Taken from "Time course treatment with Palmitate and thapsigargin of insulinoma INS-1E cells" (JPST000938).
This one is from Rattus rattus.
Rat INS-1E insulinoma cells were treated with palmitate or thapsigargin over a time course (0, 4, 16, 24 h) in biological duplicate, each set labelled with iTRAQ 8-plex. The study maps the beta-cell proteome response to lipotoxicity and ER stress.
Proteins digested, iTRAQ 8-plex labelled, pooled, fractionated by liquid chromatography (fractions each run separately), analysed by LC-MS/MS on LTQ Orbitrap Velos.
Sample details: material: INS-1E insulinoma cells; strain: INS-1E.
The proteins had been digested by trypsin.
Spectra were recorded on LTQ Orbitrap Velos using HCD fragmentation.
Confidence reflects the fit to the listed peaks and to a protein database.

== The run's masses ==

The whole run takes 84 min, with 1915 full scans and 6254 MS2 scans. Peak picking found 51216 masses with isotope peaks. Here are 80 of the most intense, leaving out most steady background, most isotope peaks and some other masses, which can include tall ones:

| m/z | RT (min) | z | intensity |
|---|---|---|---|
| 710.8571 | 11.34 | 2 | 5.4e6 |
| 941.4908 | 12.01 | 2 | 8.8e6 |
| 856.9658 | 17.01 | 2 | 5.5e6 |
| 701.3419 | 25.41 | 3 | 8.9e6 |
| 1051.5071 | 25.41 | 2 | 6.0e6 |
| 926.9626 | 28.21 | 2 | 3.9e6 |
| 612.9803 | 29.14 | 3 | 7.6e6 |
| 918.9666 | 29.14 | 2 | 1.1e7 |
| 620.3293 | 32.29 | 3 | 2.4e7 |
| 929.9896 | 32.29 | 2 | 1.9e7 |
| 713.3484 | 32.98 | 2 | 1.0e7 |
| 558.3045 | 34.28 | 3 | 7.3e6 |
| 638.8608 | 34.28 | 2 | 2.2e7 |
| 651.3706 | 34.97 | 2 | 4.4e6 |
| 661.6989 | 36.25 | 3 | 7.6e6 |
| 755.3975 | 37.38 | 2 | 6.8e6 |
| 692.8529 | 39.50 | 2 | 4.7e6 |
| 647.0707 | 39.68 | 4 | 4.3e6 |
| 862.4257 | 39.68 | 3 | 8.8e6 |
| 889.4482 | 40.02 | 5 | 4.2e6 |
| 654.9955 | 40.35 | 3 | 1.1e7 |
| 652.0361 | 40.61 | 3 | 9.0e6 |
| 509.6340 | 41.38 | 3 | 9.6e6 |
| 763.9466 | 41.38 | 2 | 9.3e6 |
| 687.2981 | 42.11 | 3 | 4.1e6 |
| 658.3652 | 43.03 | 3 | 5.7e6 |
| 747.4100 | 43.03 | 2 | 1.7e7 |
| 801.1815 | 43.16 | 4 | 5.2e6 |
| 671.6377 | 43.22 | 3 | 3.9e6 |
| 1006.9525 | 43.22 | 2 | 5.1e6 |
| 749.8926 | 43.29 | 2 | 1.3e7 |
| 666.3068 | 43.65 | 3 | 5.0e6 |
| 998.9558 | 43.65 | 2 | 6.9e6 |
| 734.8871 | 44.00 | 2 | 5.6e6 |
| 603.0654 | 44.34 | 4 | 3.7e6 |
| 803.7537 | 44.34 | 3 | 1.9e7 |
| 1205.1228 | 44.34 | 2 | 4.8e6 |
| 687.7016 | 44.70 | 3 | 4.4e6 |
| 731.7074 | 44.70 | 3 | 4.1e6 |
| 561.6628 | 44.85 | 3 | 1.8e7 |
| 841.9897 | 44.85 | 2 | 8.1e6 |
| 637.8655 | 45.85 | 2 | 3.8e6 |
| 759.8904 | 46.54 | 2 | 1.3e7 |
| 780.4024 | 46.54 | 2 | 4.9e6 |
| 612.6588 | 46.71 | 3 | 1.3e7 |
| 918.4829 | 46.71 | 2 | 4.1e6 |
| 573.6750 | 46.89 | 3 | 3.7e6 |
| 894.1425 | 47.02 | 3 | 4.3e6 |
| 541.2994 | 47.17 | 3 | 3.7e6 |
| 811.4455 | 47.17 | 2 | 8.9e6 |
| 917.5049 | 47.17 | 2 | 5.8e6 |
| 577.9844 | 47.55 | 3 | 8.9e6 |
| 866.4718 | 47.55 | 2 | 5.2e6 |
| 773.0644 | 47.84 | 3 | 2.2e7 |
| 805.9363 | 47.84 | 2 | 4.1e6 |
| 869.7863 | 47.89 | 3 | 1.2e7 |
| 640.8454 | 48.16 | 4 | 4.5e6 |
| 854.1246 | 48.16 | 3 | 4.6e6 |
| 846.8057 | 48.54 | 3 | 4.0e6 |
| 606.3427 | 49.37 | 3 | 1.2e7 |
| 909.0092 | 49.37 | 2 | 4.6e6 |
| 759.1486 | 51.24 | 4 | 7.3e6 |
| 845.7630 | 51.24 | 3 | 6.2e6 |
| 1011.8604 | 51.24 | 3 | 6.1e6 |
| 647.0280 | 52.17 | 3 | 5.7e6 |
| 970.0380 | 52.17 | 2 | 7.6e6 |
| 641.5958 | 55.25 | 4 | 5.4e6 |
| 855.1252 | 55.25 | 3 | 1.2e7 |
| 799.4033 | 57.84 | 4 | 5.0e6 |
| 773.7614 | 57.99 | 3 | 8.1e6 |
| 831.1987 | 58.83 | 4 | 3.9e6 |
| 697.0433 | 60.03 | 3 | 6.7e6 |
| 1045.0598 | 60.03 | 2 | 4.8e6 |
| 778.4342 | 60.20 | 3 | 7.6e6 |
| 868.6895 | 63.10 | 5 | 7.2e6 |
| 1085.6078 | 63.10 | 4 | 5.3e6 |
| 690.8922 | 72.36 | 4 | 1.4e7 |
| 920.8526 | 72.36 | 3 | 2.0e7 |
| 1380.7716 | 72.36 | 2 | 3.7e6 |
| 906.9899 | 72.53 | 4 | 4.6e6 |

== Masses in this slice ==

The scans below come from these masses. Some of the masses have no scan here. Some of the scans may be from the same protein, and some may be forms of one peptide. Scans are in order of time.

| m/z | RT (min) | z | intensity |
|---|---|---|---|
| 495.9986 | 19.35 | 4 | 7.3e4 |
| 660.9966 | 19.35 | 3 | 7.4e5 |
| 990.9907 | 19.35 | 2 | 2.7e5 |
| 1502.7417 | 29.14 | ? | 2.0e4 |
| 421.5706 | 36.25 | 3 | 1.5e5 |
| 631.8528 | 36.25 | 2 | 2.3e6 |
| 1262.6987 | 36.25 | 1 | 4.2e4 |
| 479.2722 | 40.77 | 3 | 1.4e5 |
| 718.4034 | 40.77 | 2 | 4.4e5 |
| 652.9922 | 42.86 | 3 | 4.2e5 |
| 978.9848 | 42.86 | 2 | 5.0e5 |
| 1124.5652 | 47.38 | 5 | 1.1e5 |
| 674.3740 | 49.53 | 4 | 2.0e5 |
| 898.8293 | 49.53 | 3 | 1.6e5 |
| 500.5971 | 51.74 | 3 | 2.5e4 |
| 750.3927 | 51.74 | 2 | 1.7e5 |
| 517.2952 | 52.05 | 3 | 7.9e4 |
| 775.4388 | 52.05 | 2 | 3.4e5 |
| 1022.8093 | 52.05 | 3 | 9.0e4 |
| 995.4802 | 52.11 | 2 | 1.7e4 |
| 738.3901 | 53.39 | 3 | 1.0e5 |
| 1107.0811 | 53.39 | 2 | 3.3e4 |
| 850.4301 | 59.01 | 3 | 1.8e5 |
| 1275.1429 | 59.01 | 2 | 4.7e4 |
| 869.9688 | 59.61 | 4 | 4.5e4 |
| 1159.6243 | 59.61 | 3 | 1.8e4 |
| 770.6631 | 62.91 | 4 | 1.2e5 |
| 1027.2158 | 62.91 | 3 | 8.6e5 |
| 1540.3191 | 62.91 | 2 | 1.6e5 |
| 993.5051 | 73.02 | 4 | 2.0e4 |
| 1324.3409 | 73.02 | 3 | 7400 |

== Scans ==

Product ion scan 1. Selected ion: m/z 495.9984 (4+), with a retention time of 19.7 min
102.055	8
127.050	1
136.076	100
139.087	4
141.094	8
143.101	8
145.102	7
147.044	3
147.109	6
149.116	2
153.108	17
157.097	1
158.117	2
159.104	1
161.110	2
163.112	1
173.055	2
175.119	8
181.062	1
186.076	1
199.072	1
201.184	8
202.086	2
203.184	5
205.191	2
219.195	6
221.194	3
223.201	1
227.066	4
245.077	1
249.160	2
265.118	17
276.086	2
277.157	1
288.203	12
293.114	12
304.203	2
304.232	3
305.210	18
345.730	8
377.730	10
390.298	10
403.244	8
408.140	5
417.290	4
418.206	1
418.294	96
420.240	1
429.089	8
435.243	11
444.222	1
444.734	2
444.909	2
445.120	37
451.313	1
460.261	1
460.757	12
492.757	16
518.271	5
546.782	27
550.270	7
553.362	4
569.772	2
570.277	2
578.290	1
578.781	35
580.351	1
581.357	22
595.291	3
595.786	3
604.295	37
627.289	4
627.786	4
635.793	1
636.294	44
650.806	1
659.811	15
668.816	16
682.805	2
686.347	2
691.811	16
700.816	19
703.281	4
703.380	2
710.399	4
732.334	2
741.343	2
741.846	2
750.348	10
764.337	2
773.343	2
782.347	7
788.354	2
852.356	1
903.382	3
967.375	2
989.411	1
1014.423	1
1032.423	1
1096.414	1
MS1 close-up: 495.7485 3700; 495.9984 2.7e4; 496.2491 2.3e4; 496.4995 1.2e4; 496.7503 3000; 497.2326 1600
Labelled peaks: 175.119 = y_1 +R; 377.730 = y_3^2 +M(ox)K(itraq8); 435.243 = y_4^2 +D; 492.757 = y_5^2 +D; 550.270 = y_6^2 +D; 578.781 = y_7^2 +G; 636.294 = y_8^2 +D; 700.816 = y_9^2 +E; 782.347 = y_10^2 +Y; 418.294 = b_1 +(itraq8)-I; 581.357 = b_2 +Y; 710.399 = b_3 +E; 345.730 = y_3-64^2; 403.244 = y_4-64^2; 460.757 = y_5-64^2; 518.271 = y_6-64^2; 546.782 = y_7-64^2; 569.772 = y_7-18^2; 604.295 = y_8-64^2; 627.289 = y_8-18^2; 627.786 = y_8-17^2; 668.816 = y_9-64^2; 691.811 = y_9-18^2; 750.348 = y_10-64^2; 773.343 = y_10-18^2; 390.298 = a_1; 553.362 = a_2; 173.055 = internal DG; 227.066 = internal ED-18; 245.077 = internal ED; 265.118 = internal YE-28; 293.114 = internal YE; 408.140 = internal YED; 102.055 = immonium E; 136.076 = immonium Y; 305.210 = whole tag; 570.277 = y_7-18^2 isotope
Top hit: (itraq8)-IYEDGDDDM(ox)K(itraq8)R
Estimated confidence: 99%
From: Calcyclin-binding protein (Cacybp, Q6AYK6, Rattus norvegicus)

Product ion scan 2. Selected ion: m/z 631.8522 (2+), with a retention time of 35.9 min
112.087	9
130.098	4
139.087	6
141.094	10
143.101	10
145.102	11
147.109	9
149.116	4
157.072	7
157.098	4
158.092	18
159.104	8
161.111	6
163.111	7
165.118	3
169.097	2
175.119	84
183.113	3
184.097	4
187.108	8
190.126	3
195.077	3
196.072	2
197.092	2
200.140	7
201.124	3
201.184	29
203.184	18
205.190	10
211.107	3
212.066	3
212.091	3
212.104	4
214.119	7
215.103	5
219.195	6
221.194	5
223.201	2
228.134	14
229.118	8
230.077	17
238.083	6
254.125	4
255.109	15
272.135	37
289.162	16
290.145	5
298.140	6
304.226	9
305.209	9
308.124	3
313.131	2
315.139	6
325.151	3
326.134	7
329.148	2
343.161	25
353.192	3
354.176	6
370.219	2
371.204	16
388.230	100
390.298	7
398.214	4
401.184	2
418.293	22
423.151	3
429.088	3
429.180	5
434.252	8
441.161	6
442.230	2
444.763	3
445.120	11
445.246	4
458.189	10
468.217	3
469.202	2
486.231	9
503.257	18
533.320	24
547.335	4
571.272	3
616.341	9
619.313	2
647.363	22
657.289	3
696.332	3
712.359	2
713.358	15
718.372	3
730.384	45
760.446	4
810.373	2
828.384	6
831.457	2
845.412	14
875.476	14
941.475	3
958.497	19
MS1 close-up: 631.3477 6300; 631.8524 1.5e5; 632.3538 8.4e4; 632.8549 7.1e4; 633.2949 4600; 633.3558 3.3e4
Labelled peaks: 175.119 = y_1 +R; 289.162 = y_2 +N; 388.230 = y_3 +V; 503.257 = y_4 +D; 616.341 = y_5 +L; 730.384 = y_6 +N; 845.412 = y_7 +D; 418.293 = b_1 +(itraq8)-I; 533.320 = b_2 +D; 647.363 = b_3 +N; 760.446 = b_4 +L; 875.476 = b_5 +D; 158.092 = y_1-17; 272.135 = y_2-17; 370.219 = y_3-18; 371.204 = y_3-17; 486.231 = y_4-17; 713.358 = y_6-17; 828.384 = y_7-17; 390.298 = a_1; 187.108 = internal DV-28; 200.140 = internal NL-28; 201.124 = internal LD-28; 214.119 = internal VN; 215.103 = internal DV; 228.134 = internal NL; 229.118 = internal LD; 230.077 = internal DN; 329.148 = internal DVN; 343.161 = internal DNL; 442.230 = internal NLDV; 458.189 = internal DNLD; 112.087 = immonium R-17; 305.209 = whole tag
Top hit: (itraq8)-IDNLDVNR
Estimated confidence: 99%
From: PC4 and SFRS1-interacting protein (Psip1, Q812D1, Rattus norvegicus)

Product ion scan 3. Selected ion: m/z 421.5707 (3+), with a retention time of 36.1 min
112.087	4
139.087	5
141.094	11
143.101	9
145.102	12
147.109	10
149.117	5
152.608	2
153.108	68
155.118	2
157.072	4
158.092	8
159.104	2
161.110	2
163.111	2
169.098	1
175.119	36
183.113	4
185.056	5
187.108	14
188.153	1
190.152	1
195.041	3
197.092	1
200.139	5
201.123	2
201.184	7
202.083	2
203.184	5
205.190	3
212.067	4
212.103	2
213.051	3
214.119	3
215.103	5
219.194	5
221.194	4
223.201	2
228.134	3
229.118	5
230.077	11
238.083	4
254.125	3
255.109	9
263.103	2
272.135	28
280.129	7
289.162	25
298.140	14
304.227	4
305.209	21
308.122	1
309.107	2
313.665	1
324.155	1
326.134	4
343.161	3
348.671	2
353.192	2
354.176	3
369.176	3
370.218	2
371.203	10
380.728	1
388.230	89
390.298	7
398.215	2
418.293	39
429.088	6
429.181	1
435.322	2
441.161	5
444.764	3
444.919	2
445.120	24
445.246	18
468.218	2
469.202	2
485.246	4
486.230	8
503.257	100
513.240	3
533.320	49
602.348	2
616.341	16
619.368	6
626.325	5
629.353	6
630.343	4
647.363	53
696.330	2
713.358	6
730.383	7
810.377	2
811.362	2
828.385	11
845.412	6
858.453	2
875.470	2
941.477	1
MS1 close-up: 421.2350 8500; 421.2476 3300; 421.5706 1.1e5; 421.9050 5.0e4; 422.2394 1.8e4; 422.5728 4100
Same neutral mass as scan 2, in a different charge state and at about the same time. Recurring here: that scan's b_5, y_1, y_2, y_3, y_4, y_5, y_6 and y_7.
Labelled peaks: 175.119 = y_1 +R; 289.162 = y_2 +N; 388.230 = y_3 +V; 503.257 = y_4 +D; 616.341 = y_5 +L; 730.383 = y_6 +N; 845.412 = y_7 +D; 418.293 = b_1 +(itraq8)-I; 533.320 = b_2 +D; 647.363 = b_3 +N; 875.470 = b_5 +LD; 158.092 = y_1-17; 272.135 = y_2-17; 370.218 = y_3-18; 371.203 = y_3-17; 485.246 = y_4-18; 486.230 = y_4-17; 713.358 = y_6-17; 828.385 = y_7-17; 629.353 = b_3-18; 630.343 = b_3-17; 858.453 = b_5-17; 390.298 = a_1; 619.368 = a_3; 187.108 = internal DV-28; 200.139 = internal NL-28; 201.123 = internal LD-28; 202.083 = internal DN-28; 214.119 = internal VN; 215.103 = internal DV; 228.134 = internal NL; 229.118 = internal LD; 230.077 = internal DN; 343.161 = internal DNL; 112.087 = immonium R-17; 305.209 = whole tag
Top hit: (itraq8)-IDNLDVNR
Estimated confidence: 98%
From: PC4 and SFRS1-interacting protein (Psip1, Q812D1, Rattus norvegicus)

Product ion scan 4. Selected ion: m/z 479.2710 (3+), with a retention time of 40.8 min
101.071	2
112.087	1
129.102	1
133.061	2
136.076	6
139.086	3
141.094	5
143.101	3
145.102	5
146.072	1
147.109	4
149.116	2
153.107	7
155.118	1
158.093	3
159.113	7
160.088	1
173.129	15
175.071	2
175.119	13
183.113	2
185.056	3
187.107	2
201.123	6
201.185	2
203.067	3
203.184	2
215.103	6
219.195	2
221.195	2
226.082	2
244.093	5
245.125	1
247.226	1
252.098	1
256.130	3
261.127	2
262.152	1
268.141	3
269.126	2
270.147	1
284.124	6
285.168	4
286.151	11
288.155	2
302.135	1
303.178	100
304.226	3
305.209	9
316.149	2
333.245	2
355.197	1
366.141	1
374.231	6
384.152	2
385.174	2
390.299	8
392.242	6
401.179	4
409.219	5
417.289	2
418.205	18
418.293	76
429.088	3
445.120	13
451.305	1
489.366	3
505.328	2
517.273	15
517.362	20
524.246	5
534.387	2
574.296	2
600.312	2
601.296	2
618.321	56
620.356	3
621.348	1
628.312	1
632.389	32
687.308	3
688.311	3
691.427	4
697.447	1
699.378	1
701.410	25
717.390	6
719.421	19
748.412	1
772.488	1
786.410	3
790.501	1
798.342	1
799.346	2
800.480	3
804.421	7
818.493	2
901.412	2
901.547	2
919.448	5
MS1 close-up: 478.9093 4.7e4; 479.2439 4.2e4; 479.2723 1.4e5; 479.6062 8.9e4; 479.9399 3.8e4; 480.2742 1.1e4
Labelled peaks: 175.119 = y_1 +R; 303.178 = y_2 +Q; 418.205 = y_3 +D; 517.273 = y_4 +V; 618.321 = y_5 +T; 717.390 = y_6 +V; 804.421 = y_7 +S; 919.448 = y_8 +D; 418.293 = b_1 +(itraq8)-L; 517.362 = b_2 +V; 632.389 = b_3 +D; 719.421 = b_4 +S; 818.493 = b_5 +V; 158.093 = y_1-17; 285.168 = y_2-18; 286.151 = y_2-17; 401.179 = y_3-17; 600.312 = y_5-18; 601.296 = y_5-17; 699.378 = y_6-18; 786.410 = y_7-18; 701.410 = b_4-18; 800.480 = b_5-18; 390.299 = a_1; 489.366 = a_2; 691.427 = a_4; 790.501 = a_5; 159.113 = internal SV-28; 173.129 = internal VT-28; 175.071 = internal DS-28; 183.113 = internal VT-18; 185.056 = internal DS-18; 187.107 = internal SV; 201.123 = internal VT; 203.067 = internal DS; 215.103 = internal VD; 244.093 = internal DQ; 270.147 = internal SVT-18; 284.124 = internal VDS-18; 288.155 = internal SVT; 302.135 = internal VDS; 316.149 = internal TVD; 101.071 = immonium Q; 112.087 = immonium R-17; 305.209 = whole tag
Top hit: (itraq8)-LVDSVTVDQR
Estimated confidence: 99%
From: Ring finger protein 213 (Rnf213, A0A8I6AKP6, Rattus norvegicus)

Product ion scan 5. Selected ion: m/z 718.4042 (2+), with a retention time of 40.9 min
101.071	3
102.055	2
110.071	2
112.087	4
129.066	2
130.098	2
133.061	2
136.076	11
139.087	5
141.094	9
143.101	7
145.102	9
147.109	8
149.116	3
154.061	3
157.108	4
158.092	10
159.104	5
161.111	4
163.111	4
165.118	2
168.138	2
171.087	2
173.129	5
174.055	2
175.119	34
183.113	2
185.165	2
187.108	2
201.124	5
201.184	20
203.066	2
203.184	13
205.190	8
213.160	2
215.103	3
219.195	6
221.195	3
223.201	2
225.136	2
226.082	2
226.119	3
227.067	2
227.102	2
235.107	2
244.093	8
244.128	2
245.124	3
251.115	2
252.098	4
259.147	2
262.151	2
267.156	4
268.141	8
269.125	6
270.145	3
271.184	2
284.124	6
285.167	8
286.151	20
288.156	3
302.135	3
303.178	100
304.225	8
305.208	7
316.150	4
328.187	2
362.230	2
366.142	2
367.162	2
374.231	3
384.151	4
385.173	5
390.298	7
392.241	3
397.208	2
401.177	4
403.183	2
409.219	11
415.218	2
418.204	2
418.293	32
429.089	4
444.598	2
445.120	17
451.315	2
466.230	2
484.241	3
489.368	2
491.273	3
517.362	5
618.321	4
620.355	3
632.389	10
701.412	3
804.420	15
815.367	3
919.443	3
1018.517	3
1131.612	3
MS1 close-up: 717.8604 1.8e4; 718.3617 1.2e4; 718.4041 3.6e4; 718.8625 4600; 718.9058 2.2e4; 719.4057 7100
Same neutral mass as scan 4, at another charge and at about the same time. The peaks in common include that scan's b_2, b_3, y_1, y_2, y_3, y_5, y_7 and y_8.
Labelled peaks: 175.119 = y_1 +R; 303.178 = y_2 +Q; 418.204 = y_3 +D; 618.321 = y_5 +TV; 804.420 = y_7 +SV; 919.443 = y_8 +D; 1018.517 = y_9 +V; 418.293 = b_1 +(itraq8)-L; 517.362 = b_2 +V; 632.389 = b_3 +D; 157.108 = y_1-18; 158.092 = y_1-17; 285.167 = y_2-18; 286.151 = y_2-17; 401.177 = y_3-17; 701.412 = b_4-18; 390.298 = a_1; 489.368 = a_2; 173.129 = internal VT-28; 183.113 = internal VT-18; 187.108 = internal SV; 201.124 = internal VT; 203.066 = internal DS; 215.103 = internal VD; 244.093 = internal DQ; 270.145 = internal SVT-18; 284.124 = internal VDS-18; 288.156 = internal SVT; 302.135 = internal VDS; 316.150 = internal TVD; 403.183 = internal DSVT; 415.218 = internal VTVD; 101.071 = immonium Q; 112.087 = immonium R-17; 305.208 = whole tag
Top hit: (itraq8)-LVDSVTVDQR
Estimated confidence: 99%
From: Ring finger protein 213 (Rnf213, A0A8I6AKP6, Rattus norvegicus)

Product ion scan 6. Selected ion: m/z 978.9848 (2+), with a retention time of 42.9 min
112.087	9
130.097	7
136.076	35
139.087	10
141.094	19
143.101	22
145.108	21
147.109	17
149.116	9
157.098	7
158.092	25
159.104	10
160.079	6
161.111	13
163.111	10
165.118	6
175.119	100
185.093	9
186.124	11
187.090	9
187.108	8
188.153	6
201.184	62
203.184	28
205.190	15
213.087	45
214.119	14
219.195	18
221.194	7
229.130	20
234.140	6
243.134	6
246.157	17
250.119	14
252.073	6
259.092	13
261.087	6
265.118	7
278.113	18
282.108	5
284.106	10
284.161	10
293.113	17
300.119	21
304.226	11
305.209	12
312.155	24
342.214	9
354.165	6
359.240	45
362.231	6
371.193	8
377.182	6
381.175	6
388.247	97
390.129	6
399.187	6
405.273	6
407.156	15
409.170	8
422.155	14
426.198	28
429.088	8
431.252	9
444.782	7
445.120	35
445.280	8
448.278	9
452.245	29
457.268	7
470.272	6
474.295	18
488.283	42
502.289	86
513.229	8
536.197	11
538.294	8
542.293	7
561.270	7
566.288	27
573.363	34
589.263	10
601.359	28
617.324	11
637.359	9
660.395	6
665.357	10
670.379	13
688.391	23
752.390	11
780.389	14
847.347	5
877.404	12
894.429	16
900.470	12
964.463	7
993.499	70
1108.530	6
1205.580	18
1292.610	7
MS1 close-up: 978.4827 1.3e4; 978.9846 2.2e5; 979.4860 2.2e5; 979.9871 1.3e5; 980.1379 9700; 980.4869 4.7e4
Labelled peaks: 175.119 = y_1 +R; 246.157 = y_2 +A; 359.240 = y_3 +L; 488.283 = y_4 +E; 617.324 = y_5 +E; 780.389 = y_6 +Y; 894.429 = y_7 +N; 993.499 = y_8 +V; 1108.530 = y_9 +D; 1205.580 = y_10 +P; 1292.610 = y_11 +S; 452.245 = b_1 +(itraq8)-M(ox); 566.288 = b_2 +N; 665.357 = b_3 +V; 752.390 = b_4 +S; 964.463 = b_6 +PD; 158.092 = y_1-17; 229.130 = y_2-17; 342.214 = y_3-17; 470.272 = y_4-18; 877.404 = y_7-17; 502.289 = b_2-64; 601.359 = b_3-64; 688.391 = b_4-64; 900.470 = b_6-64; 538.294 = a_2; 637.359 = a_3; 282.108 = internal SPD-18; 284.161 = internal VSP; 300.119 = internal SPD; 312.155 = internal PDV; 377.182 = internal VNY; 399.187 = internal VSPD; 407.156 = internal NYE; 422.155 = internal YEE; 426.198 = internal PDVN; 536.197 = internal NYEE; 589.263 = internal PDVNY; 112.087 = immonium R-17; 136.076 = immonium Y; 305.209 = whole tag
Top hit: (itraq8)-M(ox)NVSPDVNYEELAR
Estimated confidence: 99%
From: 26S proteasome regulatory subunit 6A (Psmc3, Q63569, Rattus norvegicus)

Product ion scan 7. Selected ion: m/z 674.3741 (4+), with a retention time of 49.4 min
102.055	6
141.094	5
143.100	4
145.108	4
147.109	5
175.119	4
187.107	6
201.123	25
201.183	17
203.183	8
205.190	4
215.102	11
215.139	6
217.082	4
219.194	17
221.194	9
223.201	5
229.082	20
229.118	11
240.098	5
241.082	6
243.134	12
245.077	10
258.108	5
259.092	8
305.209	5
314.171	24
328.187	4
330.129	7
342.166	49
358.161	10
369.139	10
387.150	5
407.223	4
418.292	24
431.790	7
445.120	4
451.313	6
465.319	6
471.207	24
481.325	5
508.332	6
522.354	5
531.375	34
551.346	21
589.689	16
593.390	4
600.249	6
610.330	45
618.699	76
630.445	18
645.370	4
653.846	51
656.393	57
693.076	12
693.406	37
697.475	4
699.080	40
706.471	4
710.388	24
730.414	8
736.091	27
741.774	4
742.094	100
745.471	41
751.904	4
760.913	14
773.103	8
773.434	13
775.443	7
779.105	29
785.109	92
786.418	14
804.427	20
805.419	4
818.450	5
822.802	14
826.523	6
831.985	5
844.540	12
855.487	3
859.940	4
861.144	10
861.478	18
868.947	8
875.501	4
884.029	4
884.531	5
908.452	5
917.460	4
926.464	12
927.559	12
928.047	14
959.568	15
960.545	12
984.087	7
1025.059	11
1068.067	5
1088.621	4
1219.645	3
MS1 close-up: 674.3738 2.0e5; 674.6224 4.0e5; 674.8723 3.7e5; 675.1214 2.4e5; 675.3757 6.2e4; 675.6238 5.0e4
Labelled peaks: 451.313 = y_1 +K(itraq8); 522.354 = y_2 +A; 593.390 = y_3 +A; 706.471 = y_4 +I; 431.790 = y_5^2 +R; 481.325 = y_6^2 +V; 697.475 = y_7^2 +K(itraq8); 465.319 = y_7^3; 508.332 = y_8^3 +E; 826.523 = y_9^2 +E; 551.346 = y_9^3; 884.029 = y_10^2 +D; 589.689 = y_10^3; 618.699 = y_11^3 +S; 984.087 = y_12^2 +L; 656.393 = y_12^3; 699.080 = y_13^3 +Q; 742.094 = y_14^3 +E; 785.109 = y_15^3 +E; 822.802 = y_16^3 +L; 861.144 = y_17^3 +D; 229.082 = b_2 +(ac)-AD; 342.166 = b_3 +L; 471.207 = b_4 +E; 600.249 = b_5 +E; 314.171 = a_3; 201.123 = internal LS; 215.139 = internal LE-28; 217.082 = internal DE-28; 229.118 = internal DL; 240.098 = internal EQ-18; 241.082 = internal EE-18; 243.134 = internal LE; 245.077 = internal DE; 258.108 = internal EQ; 259.092 = internal EE; 358.161 = internal DLE; 369.139 = internal EEQ-18; 387.150 = internal EEQ; 102.055 = immonium E; 305.209 = whole tag; 861.478 = y_17^3 isotope; 884.531 = y_10^2 isotope
Top hit: (ac)-ADLEEQLSDEEK(itraq8)VRIAAK(itraq8)
Estimated confidence: 99%
From: F-actin-capping protein subunit alpha-2 (Capza2, Q3T1K5, Rattus norvegicus)

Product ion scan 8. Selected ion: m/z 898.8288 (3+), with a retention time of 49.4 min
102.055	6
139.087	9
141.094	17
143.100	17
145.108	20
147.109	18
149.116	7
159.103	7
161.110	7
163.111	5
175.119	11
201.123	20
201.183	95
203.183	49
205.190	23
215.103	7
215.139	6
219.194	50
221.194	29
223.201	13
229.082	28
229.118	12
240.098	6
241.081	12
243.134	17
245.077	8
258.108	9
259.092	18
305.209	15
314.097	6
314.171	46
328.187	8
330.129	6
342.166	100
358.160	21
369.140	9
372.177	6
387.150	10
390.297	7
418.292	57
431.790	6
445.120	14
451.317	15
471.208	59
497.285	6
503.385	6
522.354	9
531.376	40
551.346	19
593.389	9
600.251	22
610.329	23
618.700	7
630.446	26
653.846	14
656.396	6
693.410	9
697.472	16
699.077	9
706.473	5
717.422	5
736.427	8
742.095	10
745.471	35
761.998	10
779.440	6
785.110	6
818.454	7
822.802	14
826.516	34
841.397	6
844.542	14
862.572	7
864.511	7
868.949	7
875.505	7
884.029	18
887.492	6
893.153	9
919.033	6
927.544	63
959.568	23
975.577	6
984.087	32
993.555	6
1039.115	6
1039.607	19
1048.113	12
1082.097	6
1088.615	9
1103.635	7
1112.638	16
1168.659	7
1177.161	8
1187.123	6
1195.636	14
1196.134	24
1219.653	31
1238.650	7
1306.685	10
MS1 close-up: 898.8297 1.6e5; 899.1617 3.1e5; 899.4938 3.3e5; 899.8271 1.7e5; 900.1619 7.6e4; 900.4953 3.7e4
Same neutral mass as scan 7, in a different charge state and at about the same time. Shared peaks include scan 7's y_4, y_5^2, y_7^2, y_9^2, y_10^2, y_12^2, y_15^3 and y_16^3.
Labelled peaks: 451.317 = y_1 +K(itraq8); 522.354 = y_2 +A; 593.389 = y_3 +A; 706.473 = y_4 +I; 862.572 = y_5 +R; 431.790 = y_5^2; 697.472 = y_7^2 +K(itraq8)V; 761.998 = y_8^2 +E; 826.516 = y_9^2 +E; 884.029 = y_10^2 +D; 927.544 = y_11^2 +S; 984.087 = y_12^2 +L; 1048.113 = y_13^2 +Q; 1112.638 = y_14^2 +E; 1177.161 = y_15^2 +E; 785.110 = y_15^3; 822.802 = y_16^3 +L; 229.082 = b_2 +(ac)-AD; 342.166 = b_3 +L; 471.208 = b_4 +E; 600.251 = b_5 +E; 841.397 = b_7 +QL; 919.033 = y_11-17^2; 975.577 = y_12-17^2; 1039.115 = y_13-18^2; 1039.607 = y_13-17^2; 1103.635 = y_14-18^2; 1168.659 = y_15-17^2; 314.171 = a_3; 893.153 = prec-17^3; 358.160 = internal DLE; 369.140 = internal EEQ-18; 372.177 = internal LEE; 387.150 = internal EEQ; 102.055 = immonium E; 305.209 = whole tag
Top hit: (ac)-ADLEEQLSDEEK(itraq8)VRIAAK(itraq8)
Estimated confidence: 99%
From: F-actin-capping protein subunit alpha-2 (Capza2, Q3T1K5, Rattus norvegicus)

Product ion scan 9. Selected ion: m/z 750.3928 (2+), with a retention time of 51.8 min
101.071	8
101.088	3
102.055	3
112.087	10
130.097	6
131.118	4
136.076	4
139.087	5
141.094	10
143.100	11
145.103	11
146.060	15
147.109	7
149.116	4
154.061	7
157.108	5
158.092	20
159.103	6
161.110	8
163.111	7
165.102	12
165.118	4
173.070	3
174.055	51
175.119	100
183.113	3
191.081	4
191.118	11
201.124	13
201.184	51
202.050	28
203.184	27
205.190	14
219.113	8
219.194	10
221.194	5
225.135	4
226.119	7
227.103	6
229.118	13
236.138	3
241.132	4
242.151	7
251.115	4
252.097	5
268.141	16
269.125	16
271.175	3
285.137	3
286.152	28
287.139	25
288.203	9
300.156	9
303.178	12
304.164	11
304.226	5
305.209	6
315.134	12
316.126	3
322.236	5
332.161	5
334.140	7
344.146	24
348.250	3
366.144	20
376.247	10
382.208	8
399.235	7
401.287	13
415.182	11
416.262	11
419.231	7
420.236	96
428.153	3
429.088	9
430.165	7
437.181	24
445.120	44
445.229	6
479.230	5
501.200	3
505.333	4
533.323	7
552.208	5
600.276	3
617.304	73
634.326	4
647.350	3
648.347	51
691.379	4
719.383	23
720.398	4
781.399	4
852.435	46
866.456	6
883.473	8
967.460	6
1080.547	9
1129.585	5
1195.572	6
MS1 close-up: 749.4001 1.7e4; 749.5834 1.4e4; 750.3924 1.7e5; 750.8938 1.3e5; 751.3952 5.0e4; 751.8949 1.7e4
Labelled peaks: 175.119 = y_1 +R; 303.178 = y_2 +Q; 416.262 = y_3 +L; 634.326 = y_4 +W(diox); 781.399 = y_5 +F; 852.435 = y_6 +A; 967.460 = y_7 +D; 1080.547 = y_8 +I; 420.236 = b_1 +(itraq8)-D; 533.323 = b_2 +I; 648.347 = b_3 +D; 719.383 = b_4 +A; 866.456 = b_5 +F; 157.108 = y_1-18; 158.092 = y_1-17; 286.152 = y_2-17; 399.235 = y_3-17; 617.304 = y_4-17; 505.333 = a_2; 300.156 = internal IDA; 334.140 = internal DAF; 437.181 = internal AFW(diox); 479.230 = internal FW(diox)L; 552.208 = internal DAFW(diox); 101.071 = immonium Q; 112.087 = immonium R-17; 305.209 = whole tag; 720.398 = b_4 isotope
Top hit: (itraq8)-DIDAFW(diox)LQR
Estimated confidence: 90%
From: U5 small nuclear ribonucleoprotein 200 kDa helicase (Snrnp200, F1LNJ2, Rattus norvegicus)

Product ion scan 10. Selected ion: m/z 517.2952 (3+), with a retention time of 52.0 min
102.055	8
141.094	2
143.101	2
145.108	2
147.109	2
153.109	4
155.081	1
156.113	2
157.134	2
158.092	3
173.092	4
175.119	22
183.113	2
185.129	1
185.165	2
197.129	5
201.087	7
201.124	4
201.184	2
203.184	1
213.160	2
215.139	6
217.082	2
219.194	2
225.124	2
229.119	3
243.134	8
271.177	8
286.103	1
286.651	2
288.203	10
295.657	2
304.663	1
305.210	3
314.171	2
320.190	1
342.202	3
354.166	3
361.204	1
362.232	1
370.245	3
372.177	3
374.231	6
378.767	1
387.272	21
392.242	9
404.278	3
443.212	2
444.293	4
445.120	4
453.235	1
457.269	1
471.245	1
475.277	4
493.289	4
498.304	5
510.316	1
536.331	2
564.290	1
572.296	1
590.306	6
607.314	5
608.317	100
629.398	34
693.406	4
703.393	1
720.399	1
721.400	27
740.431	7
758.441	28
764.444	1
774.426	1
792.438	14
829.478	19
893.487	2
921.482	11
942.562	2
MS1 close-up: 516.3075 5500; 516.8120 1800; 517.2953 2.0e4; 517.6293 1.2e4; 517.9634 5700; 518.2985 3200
Labelled peaks: 175.119 = y_1 +R; 288.203 = y_2 +L; 387.272 = y_3 +V; 629.398 = y_5 +LE; 758.441 = y_6 +E; 829.478 = y_7 +A; 942.562 = y_8 +L; 392.242 = b_1 +(itraq8)-S; 493.289 = b_2 +T; 608.317 = b_3 +D; 721.400 = b_4 +L; 792.438 = b_5 +A; 921.482 = b_6 +E; 158.092 = y_1-17; 271.177 = y_2-17; 370.245 = y_3-17; 498.304 = y_4-18; 740.431 = y_6-18; 475.277 = b_2-18; 590.306 = b_3-18; 703.393 = b_4-18; 774.426 = b_5-18; 693.406 = a_4; 764.444 = a_5; 893.487 = a_6; 157.134 = internal LA-28; 173.092 = internal AE-28; 185.129 = internal LA; 185.165 = internal VL-28; 201.087 = internal AE; 201.124 = internal DL-28; 213.160 = internal VL; 215.139 = internal EL-28; 217.082 = internal TD; 225.124 = internal EL-18; 229.119 = internal DL; 243.134 = internal EL; 314.171 = internal LAE; 342.202 = internal LEV; 354.166 = internal ELE-18; 372.177 = internal ELE; 443.212 = internal AELE; 471.245 = internal ELEV; 102.055 = immonium E; 305.210 = whole tag
Top hit: (itraq8)-STDLAELEVLR
Estimated confidence: 99%
From: Protein timeless homolog (Timeless, Q9Z2Y1, Rattus norvegicus)

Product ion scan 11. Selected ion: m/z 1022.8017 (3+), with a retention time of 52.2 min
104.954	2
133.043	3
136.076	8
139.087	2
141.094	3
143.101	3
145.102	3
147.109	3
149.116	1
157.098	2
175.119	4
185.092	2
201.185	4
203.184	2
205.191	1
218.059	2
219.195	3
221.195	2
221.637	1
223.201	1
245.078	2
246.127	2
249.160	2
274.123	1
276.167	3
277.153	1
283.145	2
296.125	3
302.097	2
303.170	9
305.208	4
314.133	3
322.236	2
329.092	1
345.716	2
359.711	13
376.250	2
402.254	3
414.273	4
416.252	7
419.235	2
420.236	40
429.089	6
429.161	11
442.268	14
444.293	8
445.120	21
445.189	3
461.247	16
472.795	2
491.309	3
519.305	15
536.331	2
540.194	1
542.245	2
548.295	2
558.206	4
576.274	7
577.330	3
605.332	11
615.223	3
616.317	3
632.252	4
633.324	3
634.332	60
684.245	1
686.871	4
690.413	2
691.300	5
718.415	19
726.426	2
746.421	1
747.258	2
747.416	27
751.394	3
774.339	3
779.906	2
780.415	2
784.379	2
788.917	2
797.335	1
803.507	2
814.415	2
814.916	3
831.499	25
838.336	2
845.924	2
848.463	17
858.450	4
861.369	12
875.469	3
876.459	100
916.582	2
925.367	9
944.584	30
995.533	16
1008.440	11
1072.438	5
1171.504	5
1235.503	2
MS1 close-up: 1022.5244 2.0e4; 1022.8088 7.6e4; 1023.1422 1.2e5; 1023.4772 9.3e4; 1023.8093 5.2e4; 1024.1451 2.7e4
Labelled peaks: 175.119 = y_1 +R; 276.167 = y_2 +T; 461.247 = y_4 +GQ; 576.274 = y_5 +D; 691.300 = y_6 +D; 838.336 = y_7 +M(ox); 925.367 = y_8 +S; 1072.438 = y_9 +F; 1235.503 = y_10 +Y; 442.268 = b_1 +(itraq8)-H; 221.637 = b_1^2; 605.332 = b_2 +Y; 303.170 = b_2^2; 718.415 = b_3 +L; 359.711 = b_3^2; 831.499 = b_4 +I; 416.252 = b_4^2; 944.584 = b_5 +L; 472.795 = b_5^2; 686.871 = b_9^2; 751.394 = b_10^2 +E; 779.906 = b_11^2 +G; 774.339 = y_7-64; 861.369 = y_8-64; 1008.440 = y_9-64; 1171.504 = y_10-64; 414.273 = a_1; 577.330 = a_2; 690.413 = a_3; 803.507 = a_4; 916.582 = a_5; 296.125 = internal PSE-18; 302.097 = internal DEG; 314.133 = internal PSE; 429.161 = internal PSED; 558.206 = internal PSEDE; 615.223 = internal PSEDEG; 133.043 = immonium C(cam); 136.076 = immonium Y; 305.208 = whole tag; 780.415 = b_11^2 isotope
Top hit: (itraq8)-HYLILPSEDEGC(cam)LYFSM(ox)DDGQTR
Estimated confidence: 90%
From: Growth factor receptor-bound protein 7 (Grb7, Q9QZC5, Rattus norvegicus)

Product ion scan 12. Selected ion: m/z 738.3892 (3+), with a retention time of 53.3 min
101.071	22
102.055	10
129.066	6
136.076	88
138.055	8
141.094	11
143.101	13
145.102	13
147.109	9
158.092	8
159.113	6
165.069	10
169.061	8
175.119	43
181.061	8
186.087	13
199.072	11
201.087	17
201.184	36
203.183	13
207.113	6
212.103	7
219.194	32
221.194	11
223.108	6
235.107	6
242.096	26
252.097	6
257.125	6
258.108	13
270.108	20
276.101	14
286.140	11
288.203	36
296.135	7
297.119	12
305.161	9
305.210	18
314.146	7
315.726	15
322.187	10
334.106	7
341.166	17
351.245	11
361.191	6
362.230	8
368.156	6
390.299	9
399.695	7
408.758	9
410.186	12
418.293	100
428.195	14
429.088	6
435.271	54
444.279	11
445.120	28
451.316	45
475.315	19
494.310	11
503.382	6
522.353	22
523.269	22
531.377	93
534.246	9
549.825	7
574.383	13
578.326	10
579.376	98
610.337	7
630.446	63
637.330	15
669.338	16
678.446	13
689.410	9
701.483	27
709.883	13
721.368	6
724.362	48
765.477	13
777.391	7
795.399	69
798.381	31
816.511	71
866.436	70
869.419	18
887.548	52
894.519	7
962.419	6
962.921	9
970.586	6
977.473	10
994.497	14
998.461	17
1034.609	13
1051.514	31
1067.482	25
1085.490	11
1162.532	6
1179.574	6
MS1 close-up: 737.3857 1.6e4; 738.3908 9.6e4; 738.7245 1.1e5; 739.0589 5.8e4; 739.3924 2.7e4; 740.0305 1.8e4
Labelled peaks: 175.119 = y_1 +R; 322.187 = y_2 +F; 435.271 = y_3 +L; 637.330 = y_5 +SD; 724.362 = y_6 +S; 795.399 = y_7 +A; 866.436 = y_8 +A; 994.497 = y_9 +Q; 1051.514 = y_10 +G; 1179.574 = y_11 +Q; 418.293 = b_1 +(itraq8)-I; 531.377 = b_2 +I; 630.446 = b_3 +V; 701.483 = b_4 +A; 816.511 = b_5 +D; 887.548 = b_6 +A; 158.092 = y_1-17; 305.161 = y_2-17; 777.391 = y_7-18; 977.473 = y_9-17; 970.586 = b_7-64; 390.299 = a_1; 503.382 = a_2; 186.087 = internal QG; 257.125 = internal GQA; 258.108 = internal ADA; 276.101 = internal M(ox)Q; 286.140 = internal VAD; 314.146 = internal QGQ; 334.106 = internal DAM(ox); 101.071 = immonium Q; 305.210 = whole tag
Top hit: (itraq8)-IIVADAM(ox)QGQAASSDLFR
Estimated confidence: 99%
From: Ring finger protein 213 (Rnf213, A0A8I6AKP6, Rattus norvegicus)

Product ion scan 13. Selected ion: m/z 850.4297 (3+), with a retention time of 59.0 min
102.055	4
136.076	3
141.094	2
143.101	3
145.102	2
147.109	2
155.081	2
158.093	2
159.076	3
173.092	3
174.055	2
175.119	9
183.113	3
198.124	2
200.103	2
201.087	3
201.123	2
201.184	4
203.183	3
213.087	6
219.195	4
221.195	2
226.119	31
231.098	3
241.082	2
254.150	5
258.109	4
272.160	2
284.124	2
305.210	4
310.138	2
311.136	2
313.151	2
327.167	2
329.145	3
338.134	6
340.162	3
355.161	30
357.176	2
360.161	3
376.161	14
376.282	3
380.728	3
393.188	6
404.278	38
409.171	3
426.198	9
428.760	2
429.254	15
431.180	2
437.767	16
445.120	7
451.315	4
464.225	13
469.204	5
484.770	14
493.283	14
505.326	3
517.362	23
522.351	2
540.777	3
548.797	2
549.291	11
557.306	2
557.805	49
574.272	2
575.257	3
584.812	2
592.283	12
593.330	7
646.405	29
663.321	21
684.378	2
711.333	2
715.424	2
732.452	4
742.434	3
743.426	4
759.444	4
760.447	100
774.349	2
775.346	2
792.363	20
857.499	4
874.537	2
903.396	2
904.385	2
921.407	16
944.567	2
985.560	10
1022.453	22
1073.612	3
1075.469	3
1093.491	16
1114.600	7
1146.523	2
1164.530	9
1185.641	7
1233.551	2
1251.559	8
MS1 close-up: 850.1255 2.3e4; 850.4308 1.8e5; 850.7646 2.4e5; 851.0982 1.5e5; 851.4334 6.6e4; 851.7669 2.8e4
Labelled peaks: 175.119 = y_1 +R; 393.188 = y_2 +W(diox); 464.225 = y_3 +A; 592.283 = y_4 +Q; 663.321 = y_5 +A; 792.363 = y_6 +E; 921.407 = y_7 +E; 1022.453 = y_8 +T; 1093.491 = y_9 +A; 1164.530 = y_10 +A; 1251.559 = y_11 +S; 404.278 = b_1 +(itraq8)-V; 517.362 = b_2 +I; 646.405 = b_3 +E; 760.447 = b_4 +N; 857.499 = b_5 +P; 985.560 = b_6 +Q; 1114.600 = b_7 +E; 1185.641 = b_8 +A; 158.093 = y_1-17; 376.161 = y_2-17; 574.272 = y_4-18; 575.257 = y_4-17; 774.349 = y_6-18; 903.396 = y_7-18; 904.385 = y_7-17; 1075.469 = y_9-18; 1146.523 = y_10-18; 1233.551 = y_11-18; 742.434 = b_4-18; 743.426 = b_4-17; 376.282 = a_1; 732.452 = a_4; 155.081 = internal AT-18; 159.076 = internal SA; 173.092 = internal AT; 183.113 = internal LS-18; 198.124 = internal PQ-28; 200.103 = internal AQ; 201.087 = internal EA; 201.123 = internal LS; 213.087 = internal TE-18; 226.119 = internal PQ; 231.098 = internal TE; 254.150 = internal ALS-18; 258.109 = internal QE; 272.160 = internal ALS; 311.136 = internal QEA-18; 329.145 = internal QEA; 340.162 = internal NPQ; 355.161 = internal PQE; 357.176 = internal IEN; 426.198 = internal PQEA; 431.180 = internal ATEE; 469.204 = internal ENPQ; 102.055 = immonium E; 305.210 = whole tag
Top hit: (itraq8)-VIENPQEALSAATEEAQAW(diox)R
Estimated confidence: 90%
From: Growth factor receptor-bound protein 7 (Grb7, Q9QZC5, Rattus norvegicus)

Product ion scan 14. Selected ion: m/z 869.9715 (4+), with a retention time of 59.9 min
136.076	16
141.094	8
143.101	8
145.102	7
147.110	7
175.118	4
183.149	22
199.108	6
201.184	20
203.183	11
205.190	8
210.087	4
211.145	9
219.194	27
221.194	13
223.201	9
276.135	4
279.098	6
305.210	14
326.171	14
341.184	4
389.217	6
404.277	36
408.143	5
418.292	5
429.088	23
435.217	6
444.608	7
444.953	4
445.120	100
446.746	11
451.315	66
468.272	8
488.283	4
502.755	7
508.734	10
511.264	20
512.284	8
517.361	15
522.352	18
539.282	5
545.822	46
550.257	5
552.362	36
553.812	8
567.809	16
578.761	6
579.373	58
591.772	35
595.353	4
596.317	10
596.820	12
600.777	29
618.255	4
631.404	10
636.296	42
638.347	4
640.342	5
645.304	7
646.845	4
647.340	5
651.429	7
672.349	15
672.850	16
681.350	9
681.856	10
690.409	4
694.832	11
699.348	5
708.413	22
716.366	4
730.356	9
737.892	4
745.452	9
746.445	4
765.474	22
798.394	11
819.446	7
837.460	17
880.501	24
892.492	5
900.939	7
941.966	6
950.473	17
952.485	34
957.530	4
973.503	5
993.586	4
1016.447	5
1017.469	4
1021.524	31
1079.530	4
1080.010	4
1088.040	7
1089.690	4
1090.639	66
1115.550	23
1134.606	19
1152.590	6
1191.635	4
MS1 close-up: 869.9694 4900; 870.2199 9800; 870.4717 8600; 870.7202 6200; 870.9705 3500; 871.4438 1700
Labelled peaks: 451.315 = y_1 +K(itraq8); 552.362 = y_2 +T; 651.429 = y_3 +V; 765.474 = y_5 +GG; 880.501 = y_6 +D; 993.586 = y_7 +I; 1090.639 = y_8 +P; 545.822 = y_8^2; 595.353 = y_9^2 +V; 468.272 = b_1 +(itraq8)-Y; 798.394 = b_4 +NTD; 1016.447 = b_6 +AM(ox); 488.283 = y_7-18^2; 326.171 = internal PID; 389.217 = internal QFL; 539.282 = internal PIDGGV; 136.076 = immonium Y; 305.210 = whole tag
Top hit: (itraq8)-YNTDAM(ox)TTAVALNNVQFLVPIDGGVTK(itraq8)
Estimated confidence: 90%
From: SH3-containing GRB2-like protein 3-interacting protein 1 (Sgip1, P0DJJ3, Rattus norvegicus)

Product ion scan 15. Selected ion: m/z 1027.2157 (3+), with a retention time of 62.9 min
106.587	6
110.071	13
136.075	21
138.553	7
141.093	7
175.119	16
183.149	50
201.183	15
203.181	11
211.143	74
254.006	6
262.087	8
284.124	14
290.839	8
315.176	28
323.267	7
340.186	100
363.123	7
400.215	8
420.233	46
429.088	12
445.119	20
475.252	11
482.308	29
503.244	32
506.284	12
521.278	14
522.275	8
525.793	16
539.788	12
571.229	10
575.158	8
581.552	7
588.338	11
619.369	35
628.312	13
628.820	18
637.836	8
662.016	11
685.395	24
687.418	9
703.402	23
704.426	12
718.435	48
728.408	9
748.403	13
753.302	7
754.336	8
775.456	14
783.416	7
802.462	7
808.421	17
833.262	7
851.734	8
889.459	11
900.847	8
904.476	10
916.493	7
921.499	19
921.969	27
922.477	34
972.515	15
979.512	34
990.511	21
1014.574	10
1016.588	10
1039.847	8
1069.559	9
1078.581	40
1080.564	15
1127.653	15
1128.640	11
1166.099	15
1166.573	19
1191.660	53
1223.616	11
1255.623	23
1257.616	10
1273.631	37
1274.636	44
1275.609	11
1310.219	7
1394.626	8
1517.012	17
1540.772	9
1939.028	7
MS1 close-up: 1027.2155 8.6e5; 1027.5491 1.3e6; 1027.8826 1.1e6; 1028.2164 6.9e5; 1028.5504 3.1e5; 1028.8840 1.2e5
Labelled peaks: 175.119 = y_1 +R; 703.402 = y_7; 889.459 = y_9 +AD; 990.511 = y_10 +T; 1273.631 = y_13 +PGE; 506.284 = b_2 +(itraq8)-SN; 619.369 = b_3 +L; 718.435 = b_4 +V; 775.456 = b_5 +G; 979.512 = b_7 +M(ox)G; 1078.581 = b_8 +V; 1191.660 = b_9 +I; 315.176 = y_3-18; 685.395 = y_7-18; 972.515 = y_10-18; 1255.623 = y_13-18; 628.312 = y_13-18^2; 904.476 = b_6-18; 1014.574 = b_8-64; 1127.653 = b_9-64; 262.087 = internal GM(ox)G; 284.124 = internal PGE; 340.186 = internal PLE; 503.244 = internal PLEY; 571.229 = internal PGETAD; 136.075 = immonium Y; 628.820 = y_13-18^2 isotope; 1128.640 = b_9-64 isotope; 1274.636 = y_13 isotope
Top hit: (itraq8)-SNLVGM(ox)GVIPLEYLPGETADSLGLTGR
Estimated confidence: 99%
From: Cytoplasmic aconitate hydratase (Aco1, Q63270, Rattus norvegicus)

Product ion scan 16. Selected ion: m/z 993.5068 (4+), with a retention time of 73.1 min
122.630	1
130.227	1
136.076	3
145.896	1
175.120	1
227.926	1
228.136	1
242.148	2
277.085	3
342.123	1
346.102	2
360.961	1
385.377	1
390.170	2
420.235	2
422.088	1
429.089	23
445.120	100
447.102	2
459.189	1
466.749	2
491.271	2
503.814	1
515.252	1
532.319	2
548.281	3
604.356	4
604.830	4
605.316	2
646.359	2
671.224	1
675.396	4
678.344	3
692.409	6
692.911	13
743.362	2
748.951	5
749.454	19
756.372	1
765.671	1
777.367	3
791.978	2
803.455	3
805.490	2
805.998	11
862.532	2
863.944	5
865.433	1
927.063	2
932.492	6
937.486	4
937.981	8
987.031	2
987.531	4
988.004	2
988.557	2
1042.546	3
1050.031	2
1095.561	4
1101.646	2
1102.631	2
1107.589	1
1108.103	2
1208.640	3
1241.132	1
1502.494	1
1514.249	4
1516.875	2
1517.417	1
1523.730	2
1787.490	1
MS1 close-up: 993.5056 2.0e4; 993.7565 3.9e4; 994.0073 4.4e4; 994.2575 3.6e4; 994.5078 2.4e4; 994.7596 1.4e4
Labelled peaks: 175.120 = y_1 +R; 532.319 = y_4 +PFL; 646.359 = y_5 +N; 988.557 = y_8 +QTL; 1101.646 = y_9 +L; 863.944 = y_14^2; 937.486 = y_15^2 +F; 987.031 = y_16^2 +V; 1107.589 = y_18^2 +IQ; 420.235 = b_1 +(itraq8)-D; 491.271 = b_2 +A; 604.356 = b_3 +L; 675.396 = b_4 +A; 803.455 = b_5 +Q; 932.492 = b_6 +E; 1095.561 = b_7 +Y; 1208.640 = b_8 +L; 1042.546 = y_17-17^2; 136.076 = immonium Y; 937.981 = y_15^2 isotope; 987.531 = y_16^2 isotope; 1102.631 = y_9 isotope; 1108.103 = y_18^2 isotope
Top hit: (itraq8)-DALAQEYLM(ox)EC(cam)IIQVFPDEFHLQTLNPFLR
Estimated confidence: 99%
From: Vacuolar protein sorting-associated protein 35 (Vps35, A0A8I6AI89, Rattus norvegicus)

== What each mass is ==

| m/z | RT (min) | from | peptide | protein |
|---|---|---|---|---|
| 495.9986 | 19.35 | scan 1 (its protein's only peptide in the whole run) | (itraq8)-IYEDGDDDM(ox)K(itraq8)R | Cacybp (rests on one peptide) |
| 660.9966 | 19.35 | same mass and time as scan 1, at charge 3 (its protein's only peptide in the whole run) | (itraq8)-IYEDGDDDM(ox)K(itraq8)R | Cacybp (rests on one peptide) |
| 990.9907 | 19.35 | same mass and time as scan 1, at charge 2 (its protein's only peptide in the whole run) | (itraq8)-IYEDGDDDM(ox)K(itraq8)R | Cacybp (rests on one peptide) |
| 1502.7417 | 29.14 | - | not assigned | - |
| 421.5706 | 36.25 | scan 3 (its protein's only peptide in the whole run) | (itraq8)-IDNLDVNR | Psip1 (rests on one peptide) |
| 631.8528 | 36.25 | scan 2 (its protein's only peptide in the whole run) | (itraq8)-IDNLDVNR | Psip1 (rests on one peptide) |
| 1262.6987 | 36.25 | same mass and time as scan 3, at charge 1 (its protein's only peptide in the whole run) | (itraq8)-IDNLDVNR | Psip1 (rests on one peptide) |
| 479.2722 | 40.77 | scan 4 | (itraq8)-LVDSVTVDQR | Rnf213 |
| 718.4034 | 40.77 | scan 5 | (itraq8)-LVDSVTVDQR | Rnf213 |
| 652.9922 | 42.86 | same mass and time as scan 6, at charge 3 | (itraq8)-M(ox)NVSPDVNYEELAR | Psmc3 |
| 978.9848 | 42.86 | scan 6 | (itraq8)-M(ox)NVSPDVNYEELAR | Psmc3 |
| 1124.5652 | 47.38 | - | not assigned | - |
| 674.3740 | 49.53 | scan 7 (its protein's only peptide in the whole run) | (ac)-ADLEEQLSDEEK(itraq8)VRIAAK(itraq8) | Capza2 (rests on one peptide) |
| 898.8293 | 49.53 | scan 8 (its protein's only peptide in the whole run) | (ac)-ADLEEQLSDEEK(itraq8)VRIAAK(itraq8) | Capza2 (rests on one peptide) |
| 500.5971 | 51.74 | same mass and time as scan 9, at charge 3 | (itraq8)-DIDAFW(diox)LQR | Snrnp200 |
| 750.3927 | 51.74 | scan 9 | (itraq8)-DIDAFW(diox)LQR | Snrnp200 |
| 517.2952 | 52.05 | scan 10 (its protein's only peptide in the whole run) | (itraq8)-STDLAELEVLR | Timeless (rests on one peptide) |
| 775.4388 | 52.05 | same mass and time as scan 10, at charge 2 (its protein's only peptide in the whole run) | (itraq8)-STDLAELEVLR | Timeless (rests on one peptide) |
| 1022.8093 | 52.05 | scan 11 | (itraq8)-HYLILPSEDEGC(cam)LYFSM(ox)DDGQTR | Grb7 |
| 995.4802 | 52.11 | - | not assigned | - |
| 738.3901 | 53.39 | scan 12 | (itraq8)-IIVADAM(ox)QGQAASSDLFR | Rnf213 |
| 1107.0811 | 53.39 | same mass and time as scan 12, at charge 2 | (itraq8)-IIVADAM(ox)QGQAASSDLFR | Rnf213 |
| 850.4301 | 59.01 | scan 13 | (itraq8)-VIENPQEALSAATEEAQAW(diox)R | Grb7 |
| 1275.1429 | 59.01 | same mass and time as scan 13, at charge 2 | (itraq8)-VIENPQEALSAATEEAQAW(diox)R | Grb7 |
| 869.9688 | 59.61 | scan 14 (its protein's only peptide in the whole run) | (itraq8)-YNTDAM(ox)TTAVALNNVQFLVPIDGGVTK(itraq8) | Sgip1 (rests on one peptide) |
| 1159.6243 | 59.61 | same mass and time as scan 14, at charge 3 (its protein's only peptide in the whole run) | (itraq8)-YNTDAM(ox)TTAVALNNVQFLVPIDGGVTK(itraq8) | Sgip1 (rests on one peptide) |
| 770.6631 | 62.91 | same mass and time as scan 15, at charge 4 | (itraq8)-SNLVGM(ox)GVIPLEYLPGETADSLGLTGR | Aco1 |
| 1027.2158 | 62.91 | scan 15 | (itraq8)-SNLVGM(ox)GVIPLEYLPGETADSLGLTGR | Aco1 |
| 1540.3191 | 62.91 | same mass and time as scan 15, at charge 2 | (itraq8)-SNLVGM(ox)GVIPLEYLPGETADSLGLTGR | Aco1 |
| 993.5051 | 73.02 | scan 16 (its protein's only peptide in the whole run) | (itraq8)-DALAQEYLM(ox)EC(cam)IIQVFPDEFHLQTLNPFLR | Vps35 (rests on one peptide) |
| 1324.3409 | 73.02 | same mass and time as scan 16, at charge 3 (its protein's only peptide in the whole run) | (itraq8)-DALAQEYLM(ox)EC(cam)IIQVFPDEFHLQTLNPFLR | Vps35 (rests on one peptide) |

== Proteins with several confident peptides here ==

- Scans 4, 5 and 12: 2 peptides of Ring finger protein 213 (Rnf213, A0A8I6AKP6, Rattus norvegicus). These scans cover residues 2572-2581 and 2751-2768 of its 5158 residues.
- Scans 11 and 13: 2 peptides of Growth factor receptor-bound protein 7 (Grb7, Q9QZC5, Rattus norvegicus). These scans cover residues 387-406 and 482-504 of its 535 residues.